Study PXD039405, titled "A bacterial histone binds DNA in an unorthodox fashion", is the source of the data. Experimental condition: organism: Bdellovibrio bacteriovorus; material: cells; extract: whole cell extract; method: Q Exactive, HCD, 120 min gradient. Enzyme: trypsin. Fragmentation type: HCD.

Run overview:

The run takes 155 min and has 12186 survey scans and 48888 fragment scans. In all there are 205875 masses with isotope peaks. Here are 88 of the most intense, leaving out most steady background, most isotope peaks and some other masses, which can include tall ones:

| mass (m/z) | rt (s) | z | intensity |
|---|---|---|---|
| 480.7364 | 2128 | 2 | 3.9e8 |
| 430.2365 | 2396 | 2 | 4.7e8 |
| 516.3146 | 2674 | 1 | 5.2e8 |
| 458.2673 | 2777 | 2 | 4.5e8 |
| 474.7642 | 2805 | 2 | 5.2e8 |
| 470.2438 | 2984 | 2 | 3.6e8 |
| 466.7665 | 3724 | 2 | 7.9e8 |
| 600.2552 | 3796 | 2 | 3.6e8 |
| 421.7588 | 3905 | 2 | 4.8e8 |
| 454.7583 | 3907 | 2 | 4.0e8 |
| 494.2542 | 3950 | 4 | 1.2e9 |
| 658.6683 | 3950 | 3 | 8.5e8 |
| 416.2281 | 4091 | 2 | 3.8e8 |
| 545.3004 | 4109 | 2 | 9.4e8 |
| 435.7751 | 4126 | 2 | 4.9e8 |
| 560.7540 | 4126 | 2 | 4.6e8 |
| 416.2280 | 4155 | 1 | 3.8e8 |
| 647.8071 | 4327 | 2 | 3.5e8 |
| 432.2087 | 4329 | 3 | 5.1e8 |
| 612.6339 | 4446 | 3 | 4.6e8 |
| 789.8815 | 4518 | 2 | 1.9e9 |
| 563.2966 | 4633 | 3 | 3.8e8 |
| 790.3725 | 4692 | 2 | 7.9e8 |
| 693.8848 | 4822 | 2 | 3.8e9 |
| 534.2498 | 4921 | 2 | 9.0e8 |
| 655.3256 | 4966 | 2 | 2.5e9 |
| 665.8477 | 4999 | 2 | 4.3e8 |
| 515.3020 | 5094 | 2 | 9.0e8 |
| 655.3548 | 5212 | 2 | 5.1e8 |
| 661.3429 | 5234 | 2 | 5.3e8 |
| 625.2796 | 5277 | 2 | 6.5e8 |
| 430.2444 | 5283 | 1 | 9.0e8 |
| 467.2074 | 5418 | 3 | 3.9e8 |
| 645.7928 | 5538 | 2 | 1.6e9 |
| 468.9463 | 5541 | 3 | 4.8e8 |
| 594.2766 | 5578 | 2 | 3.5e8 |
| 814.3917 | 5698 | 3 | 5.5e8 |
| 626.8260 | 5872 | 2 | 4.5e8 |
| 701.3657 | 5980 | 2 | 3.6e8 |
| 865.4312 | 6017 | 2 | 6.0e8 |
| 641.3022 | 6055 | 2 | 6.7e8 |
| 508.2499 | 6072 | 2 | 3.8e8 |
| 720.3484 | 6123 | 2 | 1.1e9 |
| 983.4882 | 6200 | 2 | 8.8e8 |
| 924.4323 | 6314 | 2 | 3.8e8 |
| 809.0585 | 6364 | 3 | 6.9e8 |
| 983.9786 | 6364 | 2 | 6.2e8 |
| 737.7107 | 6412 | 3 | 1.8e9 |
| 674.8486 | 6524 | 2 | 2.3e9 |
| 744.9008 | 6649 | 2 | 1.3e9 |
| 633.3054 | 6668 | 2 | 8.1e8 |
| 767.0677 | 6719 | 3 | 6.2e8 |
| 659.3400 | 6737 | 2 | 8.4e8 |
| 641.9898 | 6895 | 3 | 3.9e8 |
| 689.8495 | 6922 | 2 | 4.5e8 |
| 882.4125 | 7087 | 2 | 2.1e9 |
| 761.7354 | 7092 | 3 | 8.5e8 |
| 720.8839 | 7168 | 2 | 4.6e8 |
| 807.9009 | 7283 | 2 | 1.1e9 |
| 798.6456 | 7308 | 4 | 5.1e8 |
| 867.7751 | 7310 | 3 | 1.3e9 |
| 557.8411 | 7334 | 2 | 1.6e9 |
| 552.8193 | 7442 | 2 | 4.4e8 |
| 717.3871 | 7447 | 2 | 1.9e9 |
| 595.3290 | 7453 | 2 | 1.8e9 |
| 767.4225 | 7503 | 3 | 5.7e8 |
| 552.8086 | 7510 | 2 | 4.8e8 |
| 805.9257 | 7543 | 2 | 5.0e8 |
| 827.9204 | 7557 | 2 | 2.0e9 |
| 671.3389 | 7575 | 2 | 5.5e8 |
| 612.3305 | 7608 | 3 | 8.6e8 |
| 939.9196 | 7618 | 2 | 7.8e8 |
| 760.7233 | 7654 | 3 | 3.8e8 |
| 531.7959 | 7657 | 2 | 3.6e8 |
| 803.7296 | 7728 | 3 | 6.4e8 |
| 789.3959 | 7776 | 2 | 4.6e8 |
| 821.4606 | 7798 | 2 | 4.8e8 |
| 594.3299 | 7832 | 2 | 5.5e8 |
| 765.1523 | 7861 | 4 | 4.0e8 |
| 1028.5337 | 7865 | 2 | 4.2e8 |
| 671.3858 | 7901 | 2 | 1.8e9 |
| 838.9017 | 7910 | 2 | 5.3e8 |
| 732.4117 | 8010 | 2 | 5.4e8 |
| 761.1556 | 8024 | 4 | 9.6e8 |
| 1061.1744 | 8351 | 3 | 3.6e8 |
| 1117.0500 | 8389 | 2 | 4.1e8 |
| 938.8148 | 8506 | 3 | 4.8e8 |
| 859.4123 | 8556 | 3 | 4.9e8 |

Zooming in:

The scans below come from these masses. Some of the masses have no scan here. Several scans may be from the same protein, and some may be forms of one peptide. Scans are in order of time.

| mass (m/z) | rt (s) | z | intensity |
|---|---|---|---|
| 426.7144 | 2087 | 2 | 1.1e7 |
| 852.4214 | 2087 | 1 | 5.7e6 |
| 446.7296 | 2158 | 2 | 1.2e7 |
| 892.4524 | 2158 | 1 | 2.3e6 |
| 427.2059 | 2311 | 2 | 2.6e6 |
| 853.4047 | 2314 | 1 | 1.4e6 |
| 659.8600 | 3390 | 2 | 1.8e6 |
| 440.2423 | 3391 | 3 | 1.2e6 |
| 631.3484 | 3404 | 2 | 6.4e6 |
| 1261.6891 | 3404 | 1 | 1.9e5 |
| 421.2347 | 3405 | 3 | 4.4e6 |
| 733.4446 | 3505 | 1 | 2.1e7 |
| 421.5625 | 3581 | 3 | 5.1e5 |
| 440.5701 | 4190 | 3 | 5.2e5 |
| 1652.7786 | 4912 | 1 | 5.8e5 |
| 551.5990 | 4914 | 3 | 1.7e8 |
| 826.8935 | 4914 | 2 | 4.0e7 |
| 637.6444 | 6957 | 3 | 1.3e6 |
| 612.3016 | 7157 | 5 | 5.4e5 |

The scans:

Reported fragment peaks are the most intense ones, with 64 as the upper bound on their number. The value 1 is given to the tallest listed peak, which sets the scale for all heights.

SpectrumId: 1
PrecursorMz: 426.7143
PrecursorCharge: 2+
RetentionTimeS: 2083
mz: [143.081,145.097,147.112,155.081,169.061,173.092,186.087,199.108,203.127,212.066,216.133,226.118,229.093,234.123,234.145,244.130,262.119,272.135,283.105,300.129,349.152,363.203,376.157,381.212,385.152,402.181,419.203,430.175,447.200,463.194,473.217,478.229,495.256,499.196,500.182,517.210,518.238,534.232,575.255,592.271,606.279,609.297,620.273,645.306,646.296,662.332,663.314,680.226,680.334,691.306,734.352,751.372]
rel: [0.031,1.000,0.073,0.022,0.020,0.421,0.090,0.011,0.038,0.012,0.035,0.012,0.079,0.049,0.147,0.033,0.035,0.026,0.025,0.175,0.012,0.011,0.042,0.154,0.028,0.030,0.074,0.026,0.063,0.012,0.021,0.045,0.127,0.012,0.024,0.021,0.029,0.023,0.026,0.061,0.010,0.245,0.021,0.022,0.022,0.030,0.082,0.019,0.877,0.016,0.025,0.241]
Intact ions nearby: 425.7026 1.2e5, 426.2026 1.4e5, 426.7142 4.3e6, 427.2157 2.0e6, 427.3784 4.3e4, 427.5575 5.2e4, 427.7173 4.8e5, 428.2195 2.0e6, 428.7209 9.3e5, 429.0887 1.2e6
Plausible peptides:
1. TAANNFSK 99%
From: Elongation factor G 2 (fusA2, Q6MP77)
Peaks accounted for:
ion	m/z
int AA	143.081
a2	145.097
y1	147.112
b2-H2O	155.081
b2	173.092
int AN	186.087
a3	216.133
b3-H2O	226.118
int NN	229.093
int NF-CO	234.123
y2	234.145
b3	244.130
int NF	262.119
int ANN	300.129
int NFS	349.152
y3-H2O	363.203
y3	381.212
int ANNF	447.200
int NNFS	463.194
y4-NH3	478.229
y4	495.256
y5-NH3	592.271
y5	609.297
y6-NH3	663.314
y6	680.334
y7-NH3	734.352
y7	751.372

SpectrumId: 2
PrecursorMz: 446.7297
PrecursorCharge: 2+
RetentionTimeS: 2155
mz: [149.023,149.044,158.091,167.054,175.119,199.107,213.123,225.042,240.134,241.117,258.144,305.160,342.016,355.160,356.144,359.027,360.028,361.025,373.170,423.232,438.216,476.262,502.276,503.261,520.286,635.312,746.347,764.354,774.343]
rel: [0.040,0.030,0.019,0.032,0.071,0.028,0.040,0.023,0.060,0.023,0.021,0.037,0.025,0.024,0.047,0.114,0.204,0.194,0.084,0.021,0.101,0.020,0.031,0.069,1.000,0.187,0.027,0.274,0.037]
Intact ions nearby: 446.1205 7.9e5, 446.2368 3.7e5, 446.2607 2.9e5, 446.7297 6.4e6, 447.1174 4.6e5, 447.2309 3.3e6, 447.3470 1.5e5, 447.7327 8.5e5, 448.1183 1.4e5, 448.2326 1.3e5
Plausible peptides:
1. KEDPTFR 99%
From: Elongation factor G 2 (fusA2, Q6MP77)
Peaks accounted for:
ion	m/z
y1-NH3	158.091
y1	175.119
int PT	199.107
b2-H2O	240.134
b2-NH3	241.117
b2	258.144
y2-NH3	305.160
b3-H2O	355.160
b3-NH3	356.144
b3	373.170
y3	423.232
parent-NH3²⁺	438.216
y4-H2O	502.276
y4-NH3	503.261
y4	520.286
y5	635.312
y6-H2O	746.347
y6	764.354

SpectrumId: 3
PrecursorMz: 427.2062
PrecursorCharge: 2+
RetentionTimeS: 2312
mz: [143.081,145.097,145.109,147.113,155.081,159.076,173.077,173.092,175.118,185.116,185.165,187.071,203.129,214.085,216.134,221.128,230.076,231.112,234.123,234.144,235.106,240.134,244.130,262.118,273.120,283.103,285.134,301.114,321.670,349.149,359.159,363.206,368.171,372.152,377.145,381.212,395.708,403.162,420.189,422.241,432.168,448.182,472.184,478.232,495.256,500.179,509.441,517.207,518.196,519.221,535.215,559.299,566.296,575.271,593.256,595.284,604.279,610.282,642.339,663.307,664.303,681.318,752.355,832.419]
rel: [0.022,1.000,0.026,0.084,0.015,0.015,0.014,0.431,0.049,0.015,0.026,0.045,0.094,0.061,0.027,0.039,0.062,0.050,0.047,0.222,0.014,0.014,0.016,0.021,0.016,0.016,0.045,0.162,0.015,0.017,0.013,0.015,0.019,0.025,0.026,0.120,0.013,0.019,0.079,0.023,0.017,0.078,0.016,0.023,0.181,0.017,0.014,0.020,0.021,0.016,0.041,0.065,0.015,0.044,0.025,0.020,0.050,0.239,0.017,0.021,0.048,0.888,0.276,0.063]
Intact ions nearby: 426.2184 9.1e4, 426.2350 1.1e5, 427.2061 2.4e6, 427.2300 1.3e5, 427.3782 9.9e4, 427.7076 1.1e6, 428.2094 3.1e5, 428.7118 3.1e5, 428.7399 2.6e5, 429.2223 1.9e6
Compared with scan 1, the neutral mass is about 0.98 Da heavier. Shared peaks include scan 1's b2, b3, y1, y2, y3 and y4. Shifted by that mass: that scan's y5 to 610.282, y6 to 681.318, y7 to 752.355.
Plausible peptides:
1. TAAN(+0.98)NFSK 98%
From: Elongation factor G 2 (fusA2, Q6MP77)
Peaks accounted for:
ion	m/z
int AA	143.081
a2	145.097
y1	147.113
b2-H2O	155.081
int AN(+0.98)-CO	159.076
b2	173.092
int AN(+0.98)	187.071
a3	216.134
int N(+0.98)N	230.076
int NF-CO	234.123
y2	234.144
int FS	235.106
b3	244.130
int NF	262.118
int AN(+0.98)N	301.114
int NFS	349.149
b4	359.159
y3-H2O	363.206
y7-NH3²⁺	368.171
int AAN(+0.98)N	372.152
int N(+0.98)NF	377.145
y3	381.212
int AN(+0.98)NF	448.182
y4-NH3	478.232
y4	495.256
y5-NH3	593.256
y5	610.282
y6-H2O	663.307
y6	681.318
y7	752.355

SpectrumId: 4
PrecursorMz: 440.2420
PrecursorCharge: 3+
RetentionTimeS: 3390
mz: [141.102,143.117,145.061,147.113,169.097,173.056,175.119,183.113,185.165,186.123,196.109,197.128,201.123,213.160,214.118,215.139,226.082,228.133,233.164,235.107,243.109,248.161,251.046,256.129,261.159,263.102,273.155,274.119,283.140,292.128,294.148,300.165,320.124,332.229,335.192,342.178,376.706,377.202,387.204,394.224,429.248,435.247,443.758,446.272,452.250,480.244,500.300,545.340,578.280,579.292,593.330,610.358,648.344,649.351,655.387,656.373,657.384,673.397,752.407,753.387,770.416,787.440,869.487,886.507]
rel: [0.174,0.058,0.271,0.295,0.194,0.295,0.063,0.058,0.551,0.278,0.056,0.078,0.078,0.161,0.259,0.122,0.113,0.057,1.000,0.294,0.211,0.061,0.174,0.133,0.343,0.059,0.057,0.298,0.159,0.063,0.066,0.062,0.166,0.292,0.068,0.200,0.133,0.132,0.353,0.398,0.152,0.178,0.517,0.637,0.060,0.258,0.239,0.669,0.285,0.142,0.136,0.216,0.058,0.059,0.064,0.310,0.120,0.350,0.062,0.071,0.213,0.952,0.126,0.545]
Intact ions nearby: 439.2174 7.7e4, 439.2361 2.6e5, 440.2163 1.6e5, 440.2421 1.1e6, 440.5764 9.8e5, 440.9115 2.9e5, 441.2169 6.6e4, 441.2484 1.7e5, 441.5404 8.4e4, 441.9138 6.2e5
Plausible peptides:
1. GDFIVNQVNK(+57.02)K 85%
From: Elongation factor G 2 (fusA2, Q6MP77)
Peaks accounted for:
ion	m/z
a2	145.061
y1	147.113
b2	173.056
int IV-CO	185.165
int VN-CO	186.123
int IV	213.160
int VN	214.118
int QV	228.133
int FI-CO	233.164
int DF-CO	235.107
int NQ	243.109
int FI	261.159
int DF	263.102
a3	292.128
int NK(+57.02)	300.165
b3	320.124
y2	332.229
int VNQ	342.178
y6²⁺	394.224
y3-NH3	429.248
y7-NH3²⁺	435.247
y7²⁺	443.758
y3	446.272
y8²⁺	500.300
y4	545.340
y5-NH3	656.373
y5	673.397
y6-NH3	770.416
y6	787.440
y7-NH3	869.487
y7	886.507

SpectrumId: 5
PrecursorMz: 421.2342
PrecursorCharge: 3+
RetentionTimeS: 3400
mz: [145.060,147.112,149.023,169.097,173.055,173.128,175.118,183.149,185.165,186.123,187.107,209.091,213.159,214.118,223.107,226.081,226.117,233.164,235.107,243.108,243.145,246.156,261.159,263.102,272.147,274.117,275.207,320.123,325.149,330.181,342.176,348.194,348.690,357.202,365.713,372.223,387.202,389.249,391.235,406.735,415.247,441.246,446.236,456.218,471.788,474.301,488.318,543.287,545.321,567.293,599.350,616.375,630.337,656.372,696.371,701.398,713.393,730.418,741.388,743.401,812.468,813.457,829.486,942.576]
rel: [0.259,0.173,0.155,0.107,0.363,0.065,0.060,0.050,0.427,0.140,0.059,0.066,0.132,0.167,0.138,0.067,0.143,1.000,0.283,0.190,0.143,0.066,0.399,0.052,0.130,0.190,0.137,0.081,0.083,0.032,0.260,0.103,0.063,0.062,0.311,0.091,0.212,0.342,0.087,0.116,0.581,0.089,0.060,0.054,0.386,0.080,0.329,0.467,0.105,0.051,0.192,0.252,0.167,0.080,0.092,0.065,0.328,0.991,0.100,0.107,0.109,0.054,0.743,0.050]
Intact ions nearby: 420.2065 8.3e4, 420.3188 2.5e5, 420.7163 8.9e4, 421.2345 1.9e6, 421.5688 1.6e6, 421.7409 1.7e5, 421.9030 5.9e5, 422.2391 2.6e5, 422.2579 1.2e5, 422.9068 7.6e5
Against scan 4, the neutral mass is about 57.02 Da lighter. Recurring here: scan 4's b2, b3 and y1. Moved by the same mass: that scan's y2 to 275.207, y3 to 389.249, y4 to 488.318, y5 to 616.375, y6 to 730.418.
Plausible peptides:
1. GDFIVNQVNKK 99%
From: Elongation factor G 2 (fusA2, Q6MP77)
Peaks accounted for:
ion	m/z
a2	145.060
y1	147.112
b2	173.055
int IV-CO	185.165
int VN-CO	186.123
int IV	213.159
int VN	214.118
int FI-CO	233.164
int DF-CO	235.107
int NQ	243.108
int NK	243.145
int FI	261.159
int DF	263.102
y2	275.207
b3	320.123
int VNQ	342.176
y6-NH3²⁺	357.202
y6²⁺	365.713
y3-NH3	372.223
y3	389.249
y7-NH3²⁺	406.735
y7²⁺	415.247
int VNQV	441.246
int NQVN	456.218
y8²⁺	471.788
y4	488.318
y9²⁺	545.321
y5-NH3	599.350
y5	616.375
y6-NH3	713.393
y6	730.418
y7	829.486
y8	942.576
Apparently also in the isolation window: VSLPAEAR/2 at m/z 421.74, with y1 175.118, b2 187.107, y2 246.156, y4 446.236, y5 543.287, y6 656.372, y7 743.401

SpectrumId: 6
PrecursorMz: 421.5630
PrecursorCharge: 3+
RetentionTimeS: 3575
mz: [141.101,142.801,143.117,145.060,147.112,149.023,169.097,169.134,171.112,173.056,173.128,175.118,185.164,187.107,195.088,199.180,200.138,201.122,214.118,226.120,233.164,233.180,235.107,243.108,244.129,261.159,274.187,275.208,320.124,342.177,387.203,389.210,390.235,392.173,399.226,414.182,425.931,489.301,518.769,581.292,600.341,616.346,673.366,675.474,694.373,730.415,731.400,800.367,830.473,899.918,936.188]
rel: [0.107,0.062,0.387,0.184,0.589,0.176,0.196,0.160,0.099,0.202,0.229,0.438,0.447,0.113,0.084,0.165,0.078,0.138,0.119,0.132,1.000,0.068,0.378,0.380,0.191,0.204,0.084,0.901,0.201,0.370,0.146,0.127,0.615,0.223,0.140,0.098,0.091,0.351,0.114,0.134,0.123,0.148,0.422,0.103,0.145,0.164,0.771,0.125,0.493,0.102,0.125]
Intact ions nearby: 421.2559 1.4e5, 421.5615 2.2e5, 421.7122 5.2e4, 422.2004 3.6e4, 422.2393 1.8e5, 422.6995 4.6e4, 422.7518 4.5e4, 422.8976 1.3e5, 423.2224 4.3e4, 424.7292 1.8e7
Relative to scan 5, this peptide measures about 0.99 Da heavier. Recurring here: scan 5's b2, b3, y1 and y2. Moved by the same mass: scan 5's y3 to 390.235, y4 to 489.301, y6 to 731.400, y7 to 830.473.
Plausible peptides:
1. GDFIVNQVN(+0.98)KK 99%
From: Elongation factor G 2 (fusA2, Q6MP77)
Peaks accounted for:
ion	m/z
a2	145.060
y1	147.112
b2	173.056
y3-NH3²⁺	187.107
y2	275.208
b3	320.124
int VNQ	342.177
y3	390.235
y4	489.301
y5-NH3	600.341
y6	731.400
y7	830.473

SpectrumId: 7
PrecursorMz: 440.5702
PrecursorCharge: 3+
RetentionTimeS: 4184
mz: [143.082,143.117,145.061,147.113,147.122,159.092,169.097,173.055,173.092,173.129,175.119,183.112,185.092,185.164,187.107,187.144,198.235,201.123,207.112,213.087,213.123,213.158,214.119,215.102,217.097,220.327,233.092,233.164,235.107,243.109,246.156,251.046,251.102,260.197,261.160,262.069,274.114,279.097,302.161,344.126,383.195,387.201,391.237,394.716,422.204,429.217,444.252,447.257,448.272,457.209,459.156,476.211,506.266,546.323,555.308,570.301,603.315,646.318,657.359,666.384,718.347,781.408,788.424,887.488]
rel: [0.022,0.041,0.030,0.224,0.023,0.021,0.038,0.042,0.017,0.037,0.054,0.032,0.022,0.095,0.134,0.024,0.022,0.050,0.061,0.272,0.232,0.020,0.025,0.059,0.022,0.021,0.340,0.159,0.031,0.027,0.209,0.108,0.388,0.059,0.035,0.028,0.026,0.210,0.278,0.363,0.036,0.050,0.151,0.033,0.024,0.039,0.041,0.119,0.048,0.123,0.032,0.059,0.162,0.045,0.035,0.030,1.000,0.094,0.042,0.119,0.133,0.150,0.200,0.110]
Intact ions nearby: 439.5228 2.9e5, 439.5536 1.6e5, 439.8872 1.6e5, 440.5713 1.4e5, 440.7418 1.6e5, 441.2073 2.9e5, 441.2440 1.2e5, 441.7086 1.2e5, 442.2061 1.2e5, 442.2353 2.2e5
Plausible peptides:
1. GDFIVNQVNK(+58.01)K 35%
From: Elongation factor G 2 (fusA2, Q6MP77), if the peptide is right
Peaks accounted for:
ion	m/z
a2	145.061
y1	147.113
b2	173.055
y6²⁺	394.716
y7²⁺	444.252
y3	447.257
y4	546.323
b6	646.318
y5-NH3	657.359
y6	788.424
y7	887.488

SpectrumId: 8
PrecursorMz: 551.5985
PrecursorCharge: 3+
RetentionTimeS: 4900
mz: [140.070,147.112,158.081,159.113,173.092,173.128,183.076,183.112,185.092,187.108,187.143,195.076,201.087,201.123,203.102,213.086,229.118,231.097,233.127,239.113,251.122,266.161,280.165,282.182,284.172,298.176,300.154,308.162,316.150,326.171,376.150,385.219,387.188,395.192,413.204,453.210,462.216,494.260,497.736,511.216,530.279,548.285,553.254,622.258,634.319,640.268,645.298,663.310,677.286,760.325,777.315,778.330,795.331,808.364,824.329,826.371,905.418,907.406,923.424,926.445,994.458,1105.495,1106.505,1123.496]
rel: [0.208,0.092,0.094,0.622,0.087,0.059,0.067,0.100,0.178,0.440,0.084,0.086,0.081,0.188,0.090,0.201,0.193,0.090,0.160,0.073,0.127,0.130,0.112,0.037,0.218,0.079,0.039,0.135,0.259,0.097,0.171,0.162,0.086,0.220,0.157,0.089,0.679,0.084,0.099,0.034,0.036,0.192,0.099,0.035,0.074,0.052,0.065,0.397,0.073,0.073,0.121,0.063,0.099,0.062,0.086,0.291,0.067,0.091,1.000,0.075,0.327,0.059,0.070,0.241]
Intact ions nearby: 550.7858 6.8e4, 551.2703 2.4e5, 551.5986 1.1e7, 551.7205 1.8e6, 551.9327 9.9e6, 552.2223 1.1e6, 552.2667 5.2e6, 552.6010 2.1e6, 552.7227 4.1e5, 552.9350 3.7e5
Plausible peptides:
1. ETISVEAPYDYTHK 99%
From: Elongation factor G 2 (fusA2, Q6MP77)
Peaks accounted for:
ion	m/z
y1	147.112
int SV-CO	159.113
int EA-CO	173.092
int IS-CO	173.128
int EA-H2O	183.076
int IS-H2O	183.112
int SV	187.108
int EA	201.087
int IS	201.123
a2	203.102
b2-H2O	213.086
int VE	229.118
b2	231.097
int TH	239.113
y2-H2O	266.161
y2	284.172
int VEA	300.154
int SVE	316.150
b3-H2O	326.171
int PYD	376.150
y3	385.219
int SVEA	387.188
b4-H2O	413.204
y7-H2O²⁺	453.210
y7²⁺	462.216
y8²⁺	497.736
b5	530.279
y4	548.285
y9-H2O²⁺	553.254
y5-H2O	645.298
y5	663.310
int PYDYTH	777.315
y6-H2O	808.364
y6	826.371
y7-H2O	905.418
y7	923.424
y8	994.458
b10	1105.495
b10 iso1	1106.505
y9	1123.496

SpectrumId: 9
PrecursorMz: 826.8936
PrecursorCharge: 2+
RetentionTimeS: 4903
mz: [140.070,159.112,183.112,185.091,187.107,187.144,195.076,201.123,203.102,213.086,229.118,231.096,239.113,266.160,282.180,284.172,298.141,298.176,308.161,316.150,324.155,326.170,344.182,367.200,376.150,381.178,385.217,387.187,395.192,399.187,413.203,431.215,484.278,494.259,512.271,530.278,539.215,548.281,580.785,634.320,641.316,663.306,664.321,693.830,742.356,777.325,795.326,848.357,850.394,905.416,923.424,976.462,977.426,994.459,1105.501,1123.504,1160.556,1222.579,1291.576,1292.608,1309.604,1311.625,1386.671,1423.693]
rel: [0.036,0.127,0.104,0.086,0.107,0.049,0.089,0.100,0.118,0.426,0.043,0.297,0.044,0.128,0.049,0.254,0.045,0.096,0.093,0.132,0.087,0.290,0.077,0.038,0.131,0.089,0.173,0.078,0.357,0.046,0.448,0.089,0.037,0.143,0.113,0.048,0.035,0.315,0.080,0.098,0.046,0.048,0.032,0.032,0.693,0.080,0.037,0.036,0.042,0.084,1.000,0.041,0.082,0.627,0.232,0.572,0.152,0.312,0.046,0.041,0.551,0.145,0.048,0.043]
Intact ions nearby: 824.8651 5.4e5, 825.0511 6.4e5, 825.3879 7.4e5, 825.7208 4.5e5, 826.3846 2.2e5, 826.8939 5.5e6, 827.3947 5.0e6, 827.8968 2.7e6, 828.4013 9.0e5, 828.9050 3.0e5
Same neutral mass as scan 8, at another charge and at about the same time. Recurring here: that scan's b10, y2, y3, y4, y5, y7, y8 and y9.
Plausible peptides:
1. ETISVEAPYDYTHK 99%
From: Elongation factor G 2 (fusA2, Q6MP77)
Peaks accounted for:
ion	m/z
int SV-CO	159.112
int IS-H2O	183.112
int SV	187.107
int IS	201.123
a2	203.102
b2-H2O	213.086
int VE	229.118
b2	231.096
int TH	239.113
y2-H2O	266.160
y2	284.172
int EAP	298.141
int SVE	316.150
b3-H2O	326.170
b3	344.182
int PYD	376.150
y3	385.217
int SVEA	387.187
b4-H2O	413.203
b4	431.215
b5-H2O	512.271
b5	530.278
int PYDY	539.215
y4	548.281
b6-H2O	641.316
y5	663.306
y7-H2O	905.416
y7	923.424
y8-H2O	976.462
y8-NH3	977.426
y8	994.459
b10	1105.501
y9	1123.504
y10	1222.579
y11-H2O	1291.576
y11	1309.604

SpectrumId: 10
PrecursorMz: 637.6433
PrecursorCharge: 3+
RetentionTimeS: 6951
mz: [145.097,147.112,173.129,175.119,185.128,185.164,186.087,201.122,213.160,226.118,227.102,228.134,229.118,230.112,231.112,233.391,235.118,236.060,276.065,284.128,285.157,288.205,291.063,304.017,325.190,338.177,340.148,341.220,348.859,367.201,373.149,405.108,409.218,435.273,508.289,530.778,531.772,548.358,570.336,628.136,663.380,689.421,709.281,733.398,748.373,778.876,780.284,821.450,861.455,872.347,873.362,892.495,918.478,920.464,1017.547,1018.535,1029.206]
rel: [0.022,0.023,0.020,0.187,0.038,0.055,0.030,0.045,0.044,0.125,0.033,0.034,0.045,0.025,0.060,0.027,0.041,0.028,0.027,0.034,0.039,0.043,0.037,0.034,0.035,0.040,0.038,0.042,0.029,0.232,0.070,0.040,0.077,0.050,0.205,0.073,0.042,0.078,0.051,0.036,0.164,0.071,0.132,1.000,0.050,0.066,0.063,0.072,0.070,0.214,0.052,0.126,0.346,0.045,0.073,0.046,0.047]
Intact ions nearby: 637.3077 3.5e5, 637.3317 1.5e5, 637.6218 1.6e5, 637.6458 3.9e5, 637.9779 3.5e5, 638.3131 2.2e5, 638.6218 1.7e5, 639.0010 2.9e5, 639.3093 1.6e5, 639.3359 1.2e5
Plausible peptides:
1. EFN(+0.98)C(+57.02)EVIVGQPQVAYR picked at isotope +1 90%
From: Elongation factor G 2 (fusA2, Q6MP77)
Peaks accounted for:
ion	m/z
y1	175.119
int VI-CO	185.164
int GQ	186.087
int EV-CO	201.122
int VI	213.160
int QP	226.118
int QV	228.134
int EV	229.118
int N(+0.98)C(+57.02)	276.065
int VGQ	285.157
y2	338.177
y6²⁺	367.201
int N(+0.98)C(+57.02)E	405.108
y3	409.218
y4	508.289
y6	733.398
b6	780.284
y7	861.455
y8	918.478
y9	1017.547

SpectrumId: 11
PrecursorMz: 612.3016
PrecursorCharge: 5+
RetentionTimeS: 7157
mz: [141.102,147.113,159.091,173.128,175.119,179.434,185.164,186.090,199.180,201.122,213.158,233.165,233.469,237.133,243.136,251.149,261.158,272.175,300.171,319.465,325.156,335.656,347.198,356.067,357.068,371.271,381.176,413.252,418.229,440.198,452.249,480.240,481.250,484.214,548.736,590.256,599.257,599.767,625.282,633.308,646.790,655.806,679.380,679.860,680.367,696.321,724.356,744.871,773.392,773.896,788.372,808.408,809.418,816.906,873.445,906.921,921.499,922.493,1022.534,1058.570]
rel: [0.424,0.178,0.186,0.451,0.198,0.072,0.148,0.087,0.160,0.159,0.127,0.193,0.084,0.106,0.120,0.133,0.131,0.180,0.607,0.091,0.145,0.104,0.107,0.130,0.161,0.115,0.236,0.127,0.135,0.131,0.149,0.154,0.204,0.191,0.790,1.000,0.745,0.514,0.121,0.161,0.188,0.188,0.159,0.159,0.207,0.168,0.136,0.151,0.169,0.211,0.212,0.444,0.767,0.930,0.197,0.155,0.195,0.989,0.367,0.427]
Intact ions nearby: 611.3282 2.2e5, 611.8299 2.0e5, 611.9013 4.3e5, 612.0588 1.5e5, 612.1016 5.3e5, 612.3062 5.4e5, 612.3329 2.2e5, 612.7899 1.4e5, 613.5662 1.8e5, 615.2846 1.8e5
Plausible peptides:
1. VHRDEESNETIISGMGELHLEIYVER picked at isotope +2 99%
From: Elongation factor G 2 (fusA2, Q6MP77)
Peaks accounted for:
ion	m/z
y1	175.119
b2	237.133
y7-H2O²⁺	452.249
b8²⁺	484.214
b9²⁺	548.736
b10-H2O²⁺	590.256
b10²⁺	599.257
b11-H2O²⁺	646.790
b11²⁺	655.806
y5	679.380
y12²⁺	744.871
y13²⁺	773.392
y13²⁺ iso1	773.896
y6	808.408
y6 iso1	809.418
y14²⁺	816.906
y15²⁺	873.445
y7	921.499
y8	1058.570

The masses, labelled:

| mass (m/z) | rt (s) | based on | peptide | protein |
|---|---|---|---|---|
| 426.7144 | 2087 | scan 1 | TAANNFSK | fusA2 |
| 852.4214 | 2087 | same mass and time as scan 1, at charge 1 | TAANNFSK | fusA2 |
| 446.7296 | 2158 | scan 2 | KEDPTFR | fusA2 |
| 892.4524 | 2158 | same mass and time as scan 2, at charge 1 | KEDPTFR | fusA2 |
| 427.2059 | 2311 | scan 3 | TAAN(+0.98)NFSK | fusA2 |
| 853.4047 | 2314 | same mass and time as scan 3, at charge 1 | TAAN(+0.98)NFSK | fusA2 |
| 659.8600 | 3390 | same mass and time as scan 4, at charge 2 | GDFIVNQVNK(+57.02)K | fusA2 |
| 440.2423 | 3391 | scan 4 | GDFIVNQVNK(+57.02)K | fusA2 |
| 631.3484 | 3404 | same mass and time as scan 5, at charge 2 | GDFIVNQVNKK | fusA2 |
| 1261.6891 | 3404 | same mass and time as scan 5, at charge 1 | GDFIVNQVNKK | fusA2 |
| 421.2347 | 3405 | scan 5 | GDFIVNQVNKK | fusA2 |
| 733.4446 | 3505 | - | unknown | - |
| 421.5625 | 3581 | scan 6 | GDFIVNQVN(+0.98)KK | fusA2 |
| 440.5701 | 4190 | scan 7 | GDFIVNQVNK(+58.01)K (only a guess) | fusA2, if the peptide is right |
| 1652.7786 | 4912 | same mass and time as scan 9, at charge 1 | ETISVEAPYDYTHK | fusA2 |
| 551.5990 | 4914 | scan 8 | ETISVEAPYDYTHK | fusA2 |
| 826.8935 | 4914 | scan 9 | ETISVEAPYDYTHK | fusA2 |
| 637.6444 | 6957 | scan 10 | EFN(+0.98)C(+57.02)EVIVGQPQVAYR picked at isotope +1 | fusA2 |
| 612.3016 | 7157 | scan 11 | VHRDEESNETIISGMGELHLEIYVER picked at isotope +2 | fusA2 |

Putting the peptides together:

- Scans 1, 2, 3, 4, 5, 6, 8, 9, 10 and 11: 6 peptides of Elongation factor G 2 (fusA2, Q6MP77). These scans cover residues 339-349, 418-425, 432-464 and 468-497 of its 702 residues. Scan 7 may belong here too.